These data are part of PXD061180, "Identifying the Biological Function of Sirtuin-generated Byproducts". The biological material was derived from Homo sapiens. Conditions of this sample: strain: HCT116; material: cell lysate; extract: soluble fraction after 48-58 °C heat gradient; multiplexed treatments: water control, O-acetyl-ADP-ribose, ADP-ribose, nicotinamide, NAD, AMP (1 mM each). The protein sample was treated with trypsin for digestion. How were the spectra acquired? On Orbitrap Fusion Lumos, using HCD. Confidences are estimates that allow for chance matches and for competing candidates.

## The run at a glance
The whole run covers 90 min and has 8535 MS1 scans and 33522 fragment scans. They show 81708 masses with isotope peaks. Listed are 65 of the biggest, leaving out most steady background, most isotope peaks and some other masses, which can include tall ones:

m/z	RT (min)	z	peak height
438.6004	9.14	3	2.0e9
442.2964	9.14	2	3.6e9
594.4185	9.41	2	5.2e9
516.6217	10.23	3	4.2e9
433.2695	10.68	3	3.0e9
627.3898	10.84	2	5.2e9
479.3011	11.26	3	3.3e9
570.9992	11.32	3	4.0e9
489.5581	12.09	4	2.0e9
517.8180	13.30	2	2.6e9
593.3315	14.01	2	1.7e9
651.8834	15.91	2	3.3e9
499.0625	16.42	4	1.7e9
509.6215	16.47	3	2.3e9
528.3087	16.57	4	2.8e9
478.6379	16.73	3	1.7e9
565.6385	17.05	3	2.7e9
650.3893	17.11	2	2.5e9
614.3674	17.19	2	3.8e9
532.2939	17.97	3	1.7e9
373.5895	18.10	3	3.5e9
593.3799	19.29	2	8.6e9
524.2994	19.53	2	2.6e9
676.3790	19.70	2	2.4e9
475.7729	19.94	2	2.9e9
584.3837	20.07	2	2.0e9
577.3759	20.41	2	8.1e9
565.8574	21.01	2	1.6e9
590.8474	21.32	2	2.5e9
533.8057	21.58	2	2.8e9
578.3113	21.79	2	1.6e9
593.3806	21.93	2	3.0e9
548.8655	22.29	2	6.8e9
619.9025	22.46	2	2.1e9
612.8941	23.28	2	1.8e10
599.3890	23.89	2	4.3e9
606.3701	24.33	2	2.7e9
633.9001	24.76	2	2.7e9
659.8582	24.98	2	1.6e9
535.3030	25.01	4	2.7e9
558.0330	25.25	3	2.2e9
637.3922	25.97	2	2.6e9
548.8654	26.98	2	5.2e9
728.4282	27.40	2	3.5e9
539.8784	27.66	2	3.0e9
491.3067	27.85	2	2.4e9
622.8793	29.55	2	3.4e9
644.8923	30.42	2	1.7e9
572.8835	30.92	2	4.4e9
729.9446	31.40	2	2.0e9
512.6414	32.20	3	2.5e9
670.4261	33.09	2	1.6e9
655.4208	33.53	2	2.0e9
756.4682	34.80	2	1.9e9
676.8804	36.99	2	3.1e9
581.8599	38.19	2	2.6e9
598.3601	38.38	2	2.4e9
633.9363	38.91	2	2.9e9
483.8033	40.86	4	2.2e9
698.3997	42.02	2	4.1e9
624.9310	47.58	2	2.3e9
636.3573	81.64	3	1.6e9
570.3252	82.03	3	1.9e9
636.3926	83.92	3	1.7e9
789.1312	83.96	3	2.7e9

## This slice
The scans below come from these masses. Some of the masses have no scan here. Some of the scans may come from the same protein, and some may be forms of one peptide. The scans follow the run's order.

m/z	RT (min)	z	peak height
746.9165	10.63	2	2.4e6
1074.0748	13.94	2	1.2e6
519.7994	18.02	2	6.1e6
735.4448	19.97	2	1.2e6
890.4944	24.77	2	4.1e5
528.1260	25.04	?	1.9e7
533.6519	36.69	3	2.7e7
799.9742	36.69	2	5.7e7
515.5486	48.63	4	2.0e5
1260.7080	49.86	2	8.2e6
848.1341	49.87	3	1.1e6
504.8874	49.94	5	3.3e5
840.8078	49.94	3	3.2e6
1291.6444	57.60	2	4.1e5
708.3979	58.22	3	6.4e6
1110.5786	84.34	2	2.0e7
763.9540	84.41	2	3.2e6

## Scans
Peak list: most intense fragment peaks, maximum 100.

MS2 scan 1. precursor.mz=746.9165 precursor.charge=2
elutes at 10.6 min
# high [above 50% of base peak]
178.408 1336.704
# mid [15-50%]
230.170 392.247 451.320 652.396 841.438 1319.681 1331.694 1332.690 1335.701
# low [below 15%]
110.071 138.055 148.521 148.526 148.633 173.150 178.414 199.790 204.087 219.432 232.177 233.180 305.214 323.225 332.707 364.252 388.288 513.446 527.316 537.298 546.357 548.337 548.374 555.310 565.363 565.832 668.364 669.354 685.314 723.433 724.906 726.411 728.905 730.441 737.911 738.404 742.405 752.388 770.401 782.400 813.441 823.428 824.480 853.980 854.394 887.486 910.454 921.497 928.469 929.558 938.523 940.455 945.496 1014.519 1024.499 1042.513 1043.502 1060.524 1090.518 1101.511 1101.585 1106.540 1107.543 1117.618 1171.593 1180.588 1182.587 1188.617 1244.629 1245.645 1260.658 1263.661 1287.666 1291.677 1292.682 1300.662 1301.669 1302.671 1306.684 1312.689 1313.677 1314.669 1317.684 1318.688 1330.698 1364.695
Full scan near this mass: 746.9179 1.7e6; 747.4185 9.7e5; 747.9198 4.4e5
Ranking:
  (tmtpro)-SYNTASNK(tmtpro) [very strong]
Peak identities:
| m/z | ion |
|---|---|
| 451.320 | y1 |
| 565.363 | y2 |
| 652.396 | y3 |
| 723.433 | y4 |
| 824.480 | y5 |
| 938.523 | y6 |
| 1101.585 | y7 |
| 392.247 | b1 |
| 555.310 | b2 |
| 669.354 | b3 |
| 770.401 | b4 |
| 841.438 | b5 |
| 928.469 | b6 |
| 1042.513 | b7 |
| 548.337 | y2-NH3 |
| 921.497 | y6-NH3 |
| 537.298 | b2-H2O |
| 752.388 | b4-H2O |
| 823.428 | b5-H2O |
| 910.454 | b6-H2O |
| 1024.499 | b7-H2O |
| 364.252 | a1 |
| 527.316 | a2 |
| 742.405 | a4 |
| 813.441 | a5 |
| 1014.519 | a7 |
| 737.911 | prec-H2O^2 |
| 738.404 | prec-NH3^2 |
| 305.214 | tag ion |

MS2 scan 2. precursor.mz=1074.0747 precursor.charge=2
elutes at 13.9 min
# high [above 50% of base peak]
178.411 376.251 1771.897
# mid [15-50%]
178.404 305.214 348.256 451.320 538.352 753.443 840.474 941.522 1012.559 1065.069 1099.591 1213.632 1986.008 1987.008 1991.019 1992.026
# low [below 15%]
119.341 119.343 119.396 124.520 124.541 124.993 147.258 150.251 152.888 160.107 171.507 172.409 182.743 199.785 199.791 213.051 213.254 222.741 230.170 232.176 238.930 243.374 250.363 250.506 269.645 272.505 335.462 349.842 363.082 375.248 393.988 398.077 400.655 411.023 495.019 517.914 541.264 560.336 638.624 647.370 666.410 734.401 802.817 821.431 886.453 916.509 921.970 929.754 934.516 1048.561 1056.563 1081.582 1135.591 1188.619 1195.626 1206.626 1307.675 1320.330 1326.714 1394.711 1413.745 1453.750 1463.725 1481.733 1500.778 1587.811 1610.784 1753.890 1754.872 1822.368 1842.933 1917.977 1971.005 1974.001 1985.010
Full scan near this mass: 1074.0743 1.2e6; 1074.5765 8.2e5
Ranking:
  (tmtpro)-APSSSSLNSATSSQSK(tmtpro) [very strong]
Peak identities:
| m/z | ion |
|---|---|
| 451.320 | y1 |
| 538.352 | y2 |
| 666.410 | y3 |
| 753.443 | y4 |
| 840.474 | y5 |
| 941.522 | y6 |
| 1012.559 | y7 |
| 1099.591 | y8 |
| 1213.632 | y9 |
| 1326.714 | y10 |
| 1413.745 | y11 |
| 1500.778 | y12 |
| 1587.811 | y13 |
| 1771.897 | y15 |
| 886.453 | y15^2 |
| 376.251 | b1 |
| 560.336 | b3 |
| 647.370 | b4 |
| 734.401 | b5 |
| 821.431 | b6 |
| 934.516 | b7 |
| 1048.561 | b8 |
| 1135.591 | b9 |
| 1206.626 | b10 |
| 1307.675 | b11 |
| 1394.711 | b12 |
| 1481.733 | b13 |
| 1081.582 | y8-H2O |
| 1195.626 | y9-H2O |
| 1753.890 | y15-H2O |
| 1754.872 | y15-NH3 |
| 916.509 | b7-H2O |
| 1188.619 | b10-H2O |
| 1463.725 | b13-H2O |
| 348.256 | a1 |
| 1453.750 | a13 |
| 1065.069 | prec-H2O^2 |
| 305.214 | tag ion |

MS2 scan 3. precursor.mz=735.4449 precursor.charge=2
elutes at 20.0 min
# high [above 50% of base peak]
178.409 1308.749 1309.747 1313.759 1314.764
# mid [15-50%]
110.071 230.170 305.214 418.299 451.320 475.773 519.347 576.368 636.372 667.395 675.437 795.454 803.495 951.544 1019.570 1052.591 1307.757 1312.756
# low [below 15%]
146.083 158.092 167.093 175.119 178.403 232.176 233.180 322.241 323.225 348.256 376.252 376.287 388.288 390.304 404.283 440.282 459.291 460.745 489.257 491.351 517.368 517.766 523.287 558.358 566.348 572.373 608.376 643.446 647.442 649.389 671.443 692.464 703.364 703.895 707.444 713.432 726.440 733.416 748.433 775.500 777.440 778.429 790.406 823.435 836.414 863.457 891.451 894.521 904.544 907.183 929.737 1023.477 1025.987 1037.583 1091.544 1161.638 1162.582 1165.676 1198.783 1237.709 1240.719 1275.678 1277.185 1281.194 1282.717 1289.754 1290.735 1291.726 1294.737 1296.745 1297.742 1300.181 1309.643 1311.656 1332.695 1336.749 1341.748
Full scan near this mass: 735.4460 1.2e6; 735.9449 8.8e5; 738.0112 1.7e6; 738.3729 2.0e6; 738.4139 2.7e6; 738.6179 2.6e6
Ranking:
  (tmtpro)-LTGVQTDK(tmtpro) [very strong]
Peak identities:
| m/z | ion |
|---|---|
| 451.320 | y1 |
| 566.348 | y2 |
| 667.395 | y3 |
| 795.454 | y4 |
| 894.521 | y5 |
| 951.544 | y6 |
| 1052.591 | y7 |
| 418.299 | b1 |
| 519.347 | b2 |
| 576.368 | b3 |
| 675.437 | b4 |
| 803.495 | b5 |
| 904.544 | b6 |
| 1019.570 | b7 |
| 649.389 | y3-H2O |
| 777.440 | y4-H2O |
| 778.429 | y4-NH3 |
| 558.358 | b3-H2O |
| 390.304 | a1 |
| 491.351 | a2 |
| 647.442 | a4 |
| 775.500 | a5 |
| 726.440 | prec-H2O^2 |
| 305.214 | tag ion |

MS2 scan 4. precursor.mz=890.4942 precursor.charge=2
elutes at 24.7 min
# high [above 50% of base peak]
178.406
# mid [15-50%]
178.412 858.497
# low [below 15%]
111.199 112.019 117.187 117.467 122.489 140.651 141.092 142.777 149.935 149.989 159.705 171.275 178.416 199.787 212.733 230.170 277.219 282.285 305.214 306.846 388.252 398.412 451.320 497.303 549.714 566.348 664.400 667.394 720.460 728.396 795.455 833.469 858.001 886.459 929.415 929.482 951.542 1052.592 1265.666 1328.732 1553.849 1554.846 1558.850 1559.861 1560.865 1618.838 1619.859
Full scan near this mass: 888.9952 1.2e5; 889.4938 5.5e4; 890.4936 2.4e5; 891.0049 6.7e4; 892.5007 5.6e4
Compared with scan 3, this peptide measures about 310.10 Da heavier. Shared peaks include that scan's y1, y2, y3, y4, y6 and y7. Shifted by that mass: that scan's b1 to 728.396 (b3 here), b3 to 886.459 (b5 here).
Ranking:
  (tmtpro)-M(ox)YLTGVQTDK(tmtpro) [strong]
Peak identities:
| m/z | ion |
|---|---|
| 451.320 | y1 |
| 566.348 | y2 |
| 667.394 | y3 |
| 795.455 | y4 |
| 951.542 | y6 |
| 1052.592 | y7 |
| 1328.732 | y9 |
| 728.396 | b3 |
| 886.459 | b5 |
| 664.400 | b3-CH4SO |
| 1265.666 | b9-CH4SO |
| 858.497 | prec-CH4SO^2 |
| 305.214 | tag ion |

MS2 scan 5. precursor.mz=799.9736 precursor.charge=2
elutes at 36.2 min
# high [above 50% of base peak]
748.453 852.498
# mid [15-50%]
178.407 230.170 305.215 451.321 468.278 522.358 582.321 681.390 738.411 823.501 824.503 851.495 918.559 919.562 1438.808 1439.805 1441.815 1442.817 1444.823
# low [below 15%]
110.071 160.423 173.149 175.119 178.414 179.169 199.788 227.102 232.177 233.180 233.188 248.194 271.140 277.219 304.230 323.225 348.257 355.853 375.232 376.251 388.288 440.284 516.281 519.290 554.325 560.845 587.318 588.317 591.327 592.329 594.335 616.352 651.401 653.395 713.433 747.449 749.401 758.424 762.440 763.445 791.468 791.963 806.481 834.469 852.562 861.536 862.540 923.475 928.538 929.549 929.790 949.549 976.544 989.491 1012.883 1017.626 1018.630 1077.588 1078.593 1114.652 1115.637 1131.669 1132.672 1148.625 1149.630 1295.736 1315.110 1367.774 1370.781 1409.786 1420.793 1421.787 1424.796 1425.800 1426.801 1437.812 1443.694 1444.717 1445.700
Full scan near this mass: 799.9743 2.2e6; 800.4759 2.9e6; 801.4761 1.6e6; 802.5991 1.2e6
Ranking:
  (tmtpro)-YNVGLPEAK(tmtpro) [very strong]
Peak identities:
| m/z | ion |
|---|---|
| 451.321 | y1 |
| 522.358 | y2 |
| 651.401 | y3 |
| 748.453 | y4 |
| 861.536 | y5 |
| 918.559 | y6 |
| 1017.626 | y7 |
| 1131.669 | y8 |
| 468.278 | b1 |
| 582.321 | b2 |
| 681.390 | b3 |
| 738.411 | b4 |
| 851.495 | b5 |
| 1077.588 | b7 |
| 1148.625 | b8 |
| 1114.652 | y8-NH3 |
| 834.469 | b5-NH3 |
| 440.284 | a1 |
| 554.325 | a2 |
| 653.395 | a3 |
| 823.501 | a5 |
| 791.468 | prec-NH3^2 |
| 271.140 | int(NVG) |
| 305.215 | tag ion |

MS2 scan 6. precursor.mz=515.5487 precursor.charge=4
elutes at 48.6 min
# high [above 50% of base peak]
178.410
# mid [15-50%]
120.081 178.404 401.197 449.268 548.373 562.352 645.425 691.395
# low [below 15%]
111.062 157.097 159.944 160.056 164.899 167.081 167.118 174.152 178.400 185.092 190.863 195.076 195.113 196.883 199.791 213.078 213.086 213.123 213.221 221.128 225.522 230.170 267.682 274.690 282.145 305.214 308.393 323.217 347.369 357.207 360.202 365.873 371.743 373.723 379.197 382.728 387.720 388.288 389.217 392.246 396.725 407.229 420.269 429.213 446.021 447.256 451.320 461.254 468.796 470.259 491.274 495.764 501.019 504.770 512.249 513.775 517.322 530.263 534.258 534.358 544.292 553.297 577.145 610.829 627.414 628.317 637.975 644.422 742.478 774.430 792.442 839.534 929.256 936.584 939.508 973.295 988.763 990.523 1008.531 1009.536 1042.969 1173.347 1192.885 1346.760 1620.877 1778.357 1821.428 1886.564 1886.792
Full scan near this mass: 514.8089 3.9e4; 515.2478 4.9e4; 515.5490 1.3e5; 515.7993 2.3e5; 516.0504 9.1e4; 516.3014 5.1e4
Ranking:
  (tmtpro)-SGIETFSPPPPPPK(tmtpro) [very strong]
Peak identities:
| m/z | ion |
|---|---|
| 451.320 | y1 |
| 548.373 | y2 |
| 274.690 | y2^2 |
| 645.425 | y3 |
| 323.217 | y3^2 |
| 742.478 | y4 |
| 371.743 | y4^2 |
| 839.534 | y5 |
| 420.269 | y5^2 |
| 936.584 | y6 |
| 468.796 | y6^2 |
| 517.322 | y7^2 |
| 392.246 | b1 |
| 449.268 | b2 |
| 562.352 | b3 |
| 691.395 | b4 |
| 792.442 | b5 |
| 939.508 | b6 |
| 627.414 | y3-H2O |
| 774.430 | b5-H2O |
| 1008.531 | b7-H2O |
| 534.358 | a3 |
| 157.097 | int(SP-CO) |
| 167.081 | int(SP-H2O) |
| 167.118 | int(PP-CO) |
| 185.092 | int(SP) |
| 195.113 | int(PP) |
| 282.145 | int(SPP) |
| 379.197 | int(SPPP) |
| 389.217 | int(PPPP) |
| 429.213 | int(FSPP) |
| 120.081 | imm F |
| 305.214 | tag ion |
| 1009.536 | b7-H2O 13C |

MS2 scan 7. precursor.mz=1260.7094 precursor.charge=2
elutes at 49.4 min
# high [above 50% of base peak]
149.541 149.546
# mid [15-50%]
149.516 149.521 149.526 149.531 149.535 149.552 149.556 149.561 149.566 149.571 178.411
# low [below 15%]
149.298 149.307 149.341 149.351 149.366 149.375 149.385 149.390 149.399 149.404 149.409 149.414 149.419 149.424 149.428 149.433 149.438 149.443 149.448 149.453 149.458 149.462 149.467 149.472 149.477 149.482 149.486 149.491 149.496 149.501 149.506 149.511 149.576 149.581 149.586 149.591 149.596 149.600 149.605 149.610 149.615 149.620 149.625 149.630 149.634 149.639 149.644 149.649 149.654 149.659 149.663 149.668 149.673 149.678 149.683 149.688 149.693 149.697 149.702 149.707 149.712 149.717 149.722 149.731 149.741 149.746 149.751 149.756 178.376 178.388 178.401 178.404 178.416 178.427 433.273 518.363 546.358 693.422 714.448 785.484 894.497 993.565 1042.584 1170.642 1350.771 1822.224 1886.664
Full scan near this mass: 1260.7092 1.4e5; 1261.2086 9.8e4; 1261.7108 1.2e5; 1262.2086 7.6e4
Ranking:
  (tmtpro)-QIPAAQEQPFIVSNQNK(tmtpro) [strong]
Peak identities:
| m/z | ion |
|---|---|
| 693.422 | y3 |
| 894.497 | y5 |
| 993.565 | y6 |
| 1350.771 | y9 |
| 433.273 | b1 |
| 546.358 | b2 |
| 714.448 | b4 |
| 785.484 | b5 |
| 1042.584 | b7 |
| 1170.642 | b8 |
| 518.363 | a2 |

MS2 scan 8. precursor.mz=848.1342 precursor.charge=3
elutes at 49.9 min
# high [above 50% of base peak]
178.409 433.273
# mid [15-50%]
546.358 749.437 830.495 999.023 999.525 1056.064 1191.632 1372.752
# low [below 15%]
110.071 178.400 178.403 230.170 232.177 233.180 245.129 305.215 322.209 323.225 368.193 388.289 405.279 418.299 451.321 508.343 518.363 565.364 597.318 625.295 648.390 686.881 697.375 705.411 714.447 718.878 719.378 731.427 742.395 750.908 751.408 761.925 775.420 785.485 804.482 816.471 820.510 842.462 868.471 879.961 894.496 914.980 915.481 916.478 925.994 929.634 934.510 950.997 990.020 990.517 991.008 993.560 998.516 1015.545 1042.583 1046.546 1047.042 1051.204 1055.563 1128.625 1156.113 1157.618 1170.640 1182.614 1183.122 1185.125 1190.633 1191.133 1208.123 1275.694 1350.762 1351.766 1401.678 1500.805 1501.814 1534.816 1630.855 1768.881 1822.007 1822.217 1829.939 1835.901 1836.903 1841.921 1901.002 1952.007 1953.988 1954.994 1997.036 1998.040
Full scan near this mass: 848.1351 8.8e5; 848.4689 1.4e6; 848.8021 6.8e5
Ranking: unknown

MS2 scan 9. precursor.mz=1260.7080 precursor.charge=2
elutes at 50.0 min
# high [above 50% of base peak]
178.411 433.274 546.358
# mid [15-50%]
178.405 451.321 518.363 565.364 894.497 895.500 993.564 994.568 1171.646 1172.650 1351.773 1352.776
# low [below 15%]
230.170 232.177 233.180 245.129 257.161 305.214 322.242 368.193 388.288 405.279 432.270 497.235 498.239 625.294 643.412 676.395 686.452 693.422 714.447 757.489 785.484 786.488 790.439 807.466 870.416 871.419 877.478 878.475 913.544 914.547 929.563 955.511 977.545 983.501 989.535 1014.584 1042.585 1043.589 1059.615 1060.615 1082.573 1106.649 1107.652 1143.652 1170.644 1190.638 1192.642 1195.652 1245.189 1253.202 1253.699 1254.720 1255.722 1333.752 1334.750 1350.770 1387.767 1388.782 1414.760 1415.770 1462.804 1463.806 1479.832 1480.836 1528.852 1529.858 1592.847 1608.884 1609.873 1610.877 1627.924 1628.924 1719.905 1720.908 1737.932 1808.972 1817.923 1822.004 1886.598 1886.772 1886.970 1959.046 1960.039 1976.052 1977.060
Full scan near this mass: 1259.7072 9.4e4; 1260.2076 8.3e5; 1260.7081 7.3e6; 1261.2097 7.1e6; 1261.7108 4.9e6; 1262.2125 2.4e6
Same precursor as scan 7. The peaks in common include that scan's b4, b5, b7, b8, y3, y5, y6 and y9.
Ranking:
  (tmtpro)-QIPAAQEQPFIVSNQNK(tmtpro) [very strong]
Peak identities:
| m/z | ion |
|---|---|
| 451.321 | y1 |
| 565.364 | y2 |
| 693.422 | y3 |
| 807.466 | y4 |
| 894.497 | y5 |
| 993.564 | y6 |
| 1106.649 | y7 |
| 1350.770 | y9 |
| 433.274 | b1 |
| 546.358 | b2 |
| 643.412 | b3 |
| 714.447 | b4 |
| 785.484 | b5 |
| 913.544 | b6 |
| 1042.585 | b7 |
| 1170.644 | b8 |
| 1414.760 | b10 |
| 676.395 | y3-NH3 |
| 790.439 | y4-NH3 |
| 877.478 | y5-NH3 |
| 1333.752 | y9-NH3 |
| 405.279 | a1 |
| 518.363 | a2 |
| 686.452 | a4 |
| 757.489 | a5 |
| 245.129 | int(PF) |
| 368.193 | int(PAAQ) |
| 497.235 | int(PAAQE) |
| 625.294 | int(PAAQEQ) |
| 305.214 | tag ion |
| 878.475 | y5-NH3 13C |
| 895.500 | y5 13C |
| 1043.589 | b7 13C |

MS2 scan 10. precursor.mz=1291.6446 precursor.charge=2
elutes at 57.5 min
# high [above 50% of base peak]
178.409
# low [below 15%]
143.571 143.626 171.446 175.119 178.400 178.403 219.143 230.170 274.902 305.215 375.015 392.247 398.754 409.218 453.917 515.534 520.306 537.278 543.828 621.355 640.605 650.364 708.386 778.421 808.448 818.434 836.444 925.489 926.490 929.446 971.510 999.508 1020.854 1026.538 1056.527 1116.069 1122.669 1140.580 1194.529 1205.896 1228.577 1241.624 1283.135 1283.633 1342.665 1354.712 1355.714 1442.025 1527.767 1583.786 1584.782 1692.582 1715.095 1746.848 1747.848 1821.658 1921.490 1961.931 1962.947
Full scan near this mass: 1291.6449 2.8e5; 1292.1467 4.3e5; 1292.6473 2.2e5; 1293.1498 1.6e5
Ranking:
  (tmtpro)-SQTSQYGGDLTNTFGAIQYAR [very strong]
Peak identities:
| m/z | ion |
|---|---|
| 175.119 | y1 |
| 409.218 | y3 |
| 537.278 | y4 |
| 650.364 | y5 |
| 778.421 | y7 |
| 925.489 | y8 |
| 1026.538 | y9 |
| 1140.580 | y10 |
| 1241.624 | y11 |
| 1354.712 | y12 |
| 1583.786 | y15 |
| 1746.848 | y16 |
| 1961.931 | y18 |
| 392.247 | b1 |
| 520.306 | b2 |
| 621.355 | b3 |
| 708.386 | b4 |
| 836.444 | b5 |
| 999.508 | b6 |
| 1056.527 | b7 |
| 1228.577 | b9 |
| 929.446 | y17-NH3^2 |
| 818.434 | b5-H2O |
| 808.448 | a5 |
| 971.510 | a6 |
| 1283.135 | prec-NH3^2 |
| 305.215 | tag ion |
| 1283.633 | prec-NH3^2 13C |
| 1355.714 | y12 13C |
| 1747.848 | y16 13C |
| 1962.947 | y18 13C |

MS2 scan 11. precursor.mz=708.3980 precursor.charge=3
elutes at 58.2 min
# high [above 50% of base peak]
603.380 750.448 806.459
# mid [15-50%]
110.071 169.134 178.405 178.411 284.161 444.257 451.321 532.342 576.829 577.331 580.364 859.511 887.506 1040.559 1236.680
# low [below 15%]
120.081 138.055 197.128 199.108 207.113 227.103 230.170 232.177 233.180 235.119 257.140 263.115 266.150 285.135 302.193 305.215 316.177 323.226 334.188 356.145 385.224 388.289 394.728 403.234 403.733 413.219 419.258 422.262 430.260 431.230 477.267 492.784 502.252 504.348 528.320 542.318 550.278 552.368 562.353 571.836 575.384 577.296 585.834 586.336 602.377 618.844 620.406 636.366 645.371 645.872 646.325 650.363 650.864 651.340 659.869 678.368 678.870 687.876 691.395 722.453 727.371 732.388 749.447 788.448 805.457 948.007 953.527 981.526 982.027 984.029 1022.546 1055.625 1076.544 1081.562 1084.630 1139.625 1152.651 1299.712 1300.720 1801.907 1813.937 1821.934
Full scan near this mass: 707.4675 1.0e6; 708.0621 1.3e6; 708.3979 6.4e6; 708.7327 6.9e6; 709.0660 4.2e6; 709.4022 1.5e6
Ranking:
  (tmtpro)-NIAFHPVSFPEEK(tmtpro) [very strong]
Peak identities:
| m/z | ion |
|---|---|
| 451.321 | y1 |
| 580.364 | y2 |
| 806.459 | y4 |
| 403.733 | y4^2 |
| 953.527 | y5 |
| 477.267 | y5^2 |
| 1040.559 | y6 |
| 1139.625 | y7 |
| 1236.680 | y8 |
| 618.844 | y8^2 |
| 419.258 | b1 |
| 532.342 | b2 |
| 603.380 | b3 |
| 750.448 | b4 |
| 887.506 | b5 |
| 444.257 | b5^2 |
| 492.784 | b6^2 |
| 542.318 | b7^2 |
| 585.834 | b8^2 |
| 562.353 | y2-H2O |
| 691.395 | y3-H2O |
| 788.448 | y4-H2O |
| 394.728 | y4-H2O^2 |
| 1022.546 | y6-H2O |
| 678.368 | y9-H2O^2 |
| 1152.651 | b8-H2O |
| 576.829 | b8-H2O^2 |
| 1299.712 | b9-H2O |
| 650.363 | b9-H2O^2 |
| 504.348 | a2 |
| 575.384 | a3 |
| 722.453 | a4 |
| 859.511 | a5 |
| 169.134 | int(PV-CO) |
| 197.128 | int(PV) |
| 199.108 | int(PE-CO) |
| 227.103 | int(PE) |
| 235.119 | int(HP) |
| 257.140 | int(FH-CO) |
| 266.150 | int(PVS-H2O) |
| 284.161 | int(PVS) |
| 285.135 | int(FH) |
| 334.188 | int(HPV) |
| 356.145 | int(PEE) |
| 431.230 | int(PVSF) |
| 110.071 | imm H |
| 120.081 | imm F |
| 305.215 | tag ion |
| 577.331 | b8-H2O^2 13C |
| 586.336 | b8^2 13C |
| 650.864 | b9-H2O^2 13C |
| 678.870 | y9-H2O^2 13C |
| 1300.720 | b9-H2O 13C |

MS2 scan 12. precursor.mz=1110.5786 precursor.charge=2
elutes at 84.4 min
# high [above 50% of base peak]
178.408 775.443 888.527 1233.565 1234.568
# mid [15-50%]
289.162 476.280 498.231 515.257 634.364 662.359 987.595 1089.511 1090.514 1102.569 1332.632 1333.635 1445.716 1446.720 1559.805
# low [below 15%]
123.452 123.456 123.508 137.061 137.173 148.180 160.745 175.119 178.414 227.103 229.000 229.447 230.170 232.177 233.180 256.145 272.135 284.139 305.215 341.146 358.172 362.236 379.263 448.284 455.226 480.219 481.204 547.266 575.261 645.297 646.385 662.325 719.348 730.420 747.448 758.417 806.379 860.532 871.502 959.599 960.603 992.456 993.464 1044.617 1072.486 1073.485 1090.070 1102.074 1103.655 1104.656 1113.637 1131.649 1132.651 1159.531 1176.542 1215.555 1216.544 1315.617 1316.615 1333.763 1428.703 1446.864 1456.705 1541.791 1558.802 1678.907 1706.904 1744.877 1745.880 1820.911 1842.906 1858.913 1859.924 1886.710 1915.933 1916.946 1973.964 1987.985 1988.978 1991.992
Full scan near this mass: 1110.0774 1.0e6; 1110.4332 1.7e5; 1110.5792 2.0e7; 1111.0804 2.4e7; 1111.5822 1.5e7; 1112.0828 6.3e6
Ranking:
  (tmtpro)-GNWLLVGSPWSGFPENR [very strong]
Peak identities:
| m/z | ion |
|---|---|
| 175.119 | y1 |
| 289.162 | y2 |
| 515.257 | y4 |
| 662.325 | y5 |
| 719.348 | y6 |
| 806.379 | y7 |
| 992.456 | y8 |
| 1089.511 | y9 |
| 1176.542 | y10 |
| 1233.565 | y11 |
| 1332.632 | y12 |
| 1445.716 | y13 |
| 1558.802 | y14 |
| 1744.877 | y15 |
| 1858.913 | y16 |
| 362.236 | b1 |
| 476.280 | b2 |
| 662.359 | b3 |
| 775.443 | b4 |
| 888.527 | b5 |
| 987.595 | b6 |
| 1044.617 | b7 |
| 1131.649 | b8 |
| 272.135 | y2-NH3 |
| 498.231 | y4-NH3 |
| 645.297 | y5-NH3 |
| 1072.486 | y9-NH3 |
| 1215.555 | y11-H2O |
| 1216.544 | y11-NH3 |
| 1315.617 | y12-NH3 |
| 1428.703 | y13-NH3 |
| 758.417 | b4-NH3 |
| 871.502 | b5-NH3 |
| 1113.637 | b8-H2O |
| 448.284 | a2 |
| 634.364 | a3 |
| 747.448 | a4 |
| 860.532 | a5 |
| 959.599 | a6 |
| 1103.655 | a8 |
| 1102.074 | prec-NH3^2 |
| 227.103 | int(PE) |
| 256.145 | int(PW-CO) |
| 284.139 | int(PW) |
| 341.146 | int(PEN) |
| 575.261 | int(PWSGF) |
| 305.215 | tag ion |
| 960.603 | a6 13C |
| 993.464 | y8 13C |
| 1073.485 | y9-NH3 13C |
| 1090.514 | y9 13C |
| 1102.569 | prec-NH3^2 13C |
| 1104.656 | a8 13C |
| 1132.651 | b8 13C |
| 1234.568 | y11 13C |
| 1316.615 | y12-NH3 13C |
| 1333.635 | y12 13C |
| 1446.720 | y13 13C |

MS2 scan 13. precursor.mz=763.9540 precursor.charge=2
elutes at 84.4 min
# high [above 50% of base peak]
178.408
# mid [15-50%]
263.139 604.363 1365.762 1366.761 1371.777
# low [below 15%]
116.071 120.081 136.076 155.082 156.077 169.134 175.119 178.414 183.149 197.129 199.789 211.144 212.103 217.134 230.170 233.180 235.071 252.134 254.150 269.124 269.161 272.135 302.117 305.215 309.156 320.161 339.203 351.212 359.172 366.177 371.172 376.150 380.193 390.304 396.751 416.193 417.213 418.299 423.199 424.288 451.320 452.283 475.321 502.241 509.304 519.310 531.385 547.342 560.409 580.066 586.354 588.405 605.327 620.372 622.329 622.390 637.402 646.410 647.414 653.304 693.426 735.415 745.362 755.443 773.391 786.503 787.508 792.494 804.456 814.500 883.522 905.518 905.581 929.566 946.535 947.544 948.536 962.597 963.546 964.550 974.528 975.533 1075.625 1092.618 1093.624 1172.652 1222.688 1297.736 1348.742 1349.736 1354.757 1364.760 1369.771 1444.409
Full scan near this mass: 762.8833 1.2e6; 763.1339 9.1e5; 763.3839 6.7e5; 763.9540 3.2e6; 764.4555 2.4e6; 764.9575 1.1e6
Ranking:
  (tmtpro)-FGIAVLGYLNR [strong]
Peak identities:
| m/z | ion |
|---|---|
| 175.119 | y1 |
| 622.329 | y5 |
| 735.415 | y6 |
| 905.518 | y8 |
| 1075.625 | y10 |
| 452.283 | b1 |
| 509.304 | b2 |
| 622.390 | b3 |
| 693.426 | b4 |
| 792.494 | b5 |
| 905.581 | b6 |
| 962.597 | b7 |
| 272.135 | y2-NH3 |
| 424.288 | a1 |
| 755.443 | prec-NH3^2 |
| 120.081 | imm F |
| 136.076 | imm Y |
| 305.215 | tag ion |

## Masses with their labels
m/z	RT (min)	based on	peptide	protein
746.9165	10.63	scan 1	(tmtpro)-SYNTASNK(tmtpro)	RPL34
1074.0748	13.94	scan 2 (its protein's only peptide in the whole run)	(tmtpro)-APSSSSLNSATSSQSK(tmtpro)	DNAJC21 (rests on one peptide)
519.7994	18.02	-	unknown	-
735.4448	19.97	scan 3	(tmtpro)-LTGVQTDK(tmtpro)	ITGA2
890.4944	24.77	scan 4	(tmtpro)-M(ox)YLTGVQTDK(tmtpro)	ITGA2
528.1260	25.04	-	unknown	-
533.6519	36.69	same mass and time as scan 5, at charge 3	(tmtpro)-YNVGLPEAK(tmtpro)	ITGA2
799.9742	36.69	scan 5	(tmtpro)-YNVGLPEAK(tmtpro)	ITGA2
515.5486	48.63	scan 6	(tmtpro)-SGIETFSPPPPPPK(tmtpro)	PRAG1
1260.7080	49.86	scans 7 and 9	(tmtpro)-QIPAAQEQPFIVSNQNK(tmtpro)	ITGA2
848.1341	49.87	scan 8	unknown	-
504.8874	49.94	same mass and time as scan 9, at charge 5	(tmtpro)-QIPAAQEQPFIVSNQNK(tmtpro)	ITGA2
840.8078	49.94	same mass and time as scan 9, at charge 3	(tmtpro)-QIPAAQEQPFIVSNQNK(tmtpro)	ITGA2
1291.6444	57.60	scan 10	(tmtpro)-SQTSQYGGDLTNTFGAIQYAR	ITGA2
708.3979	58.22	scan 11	(tmtpro)-NIAFHPVSFPEEK(tmtpro)	PRAG1
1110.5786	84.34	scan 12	(tmtpro)-GNWLLVGSPWSGFPENR	ITGA2
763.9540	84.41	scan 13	(tmtpro)-FGIAVLGYLNR	ITGA2

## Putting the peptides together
- Scans 3, 4, 5, 7, 9, 10, 12 and 13: 7 peptides of Integrin alpha-2 (ITGA2, P17301). These scans cover residues 30-38, 60-76, 240-260, 307-317, 805-821 and 1004-1013 of its 1181 residues.
- Scans 6 and 11: 2 peptides of Inactive tyrosine-protein kinase PRAG1 (PRAG1, Q86YV5). These scans cover residues 174-186 and 706-719 of its 1406 residues.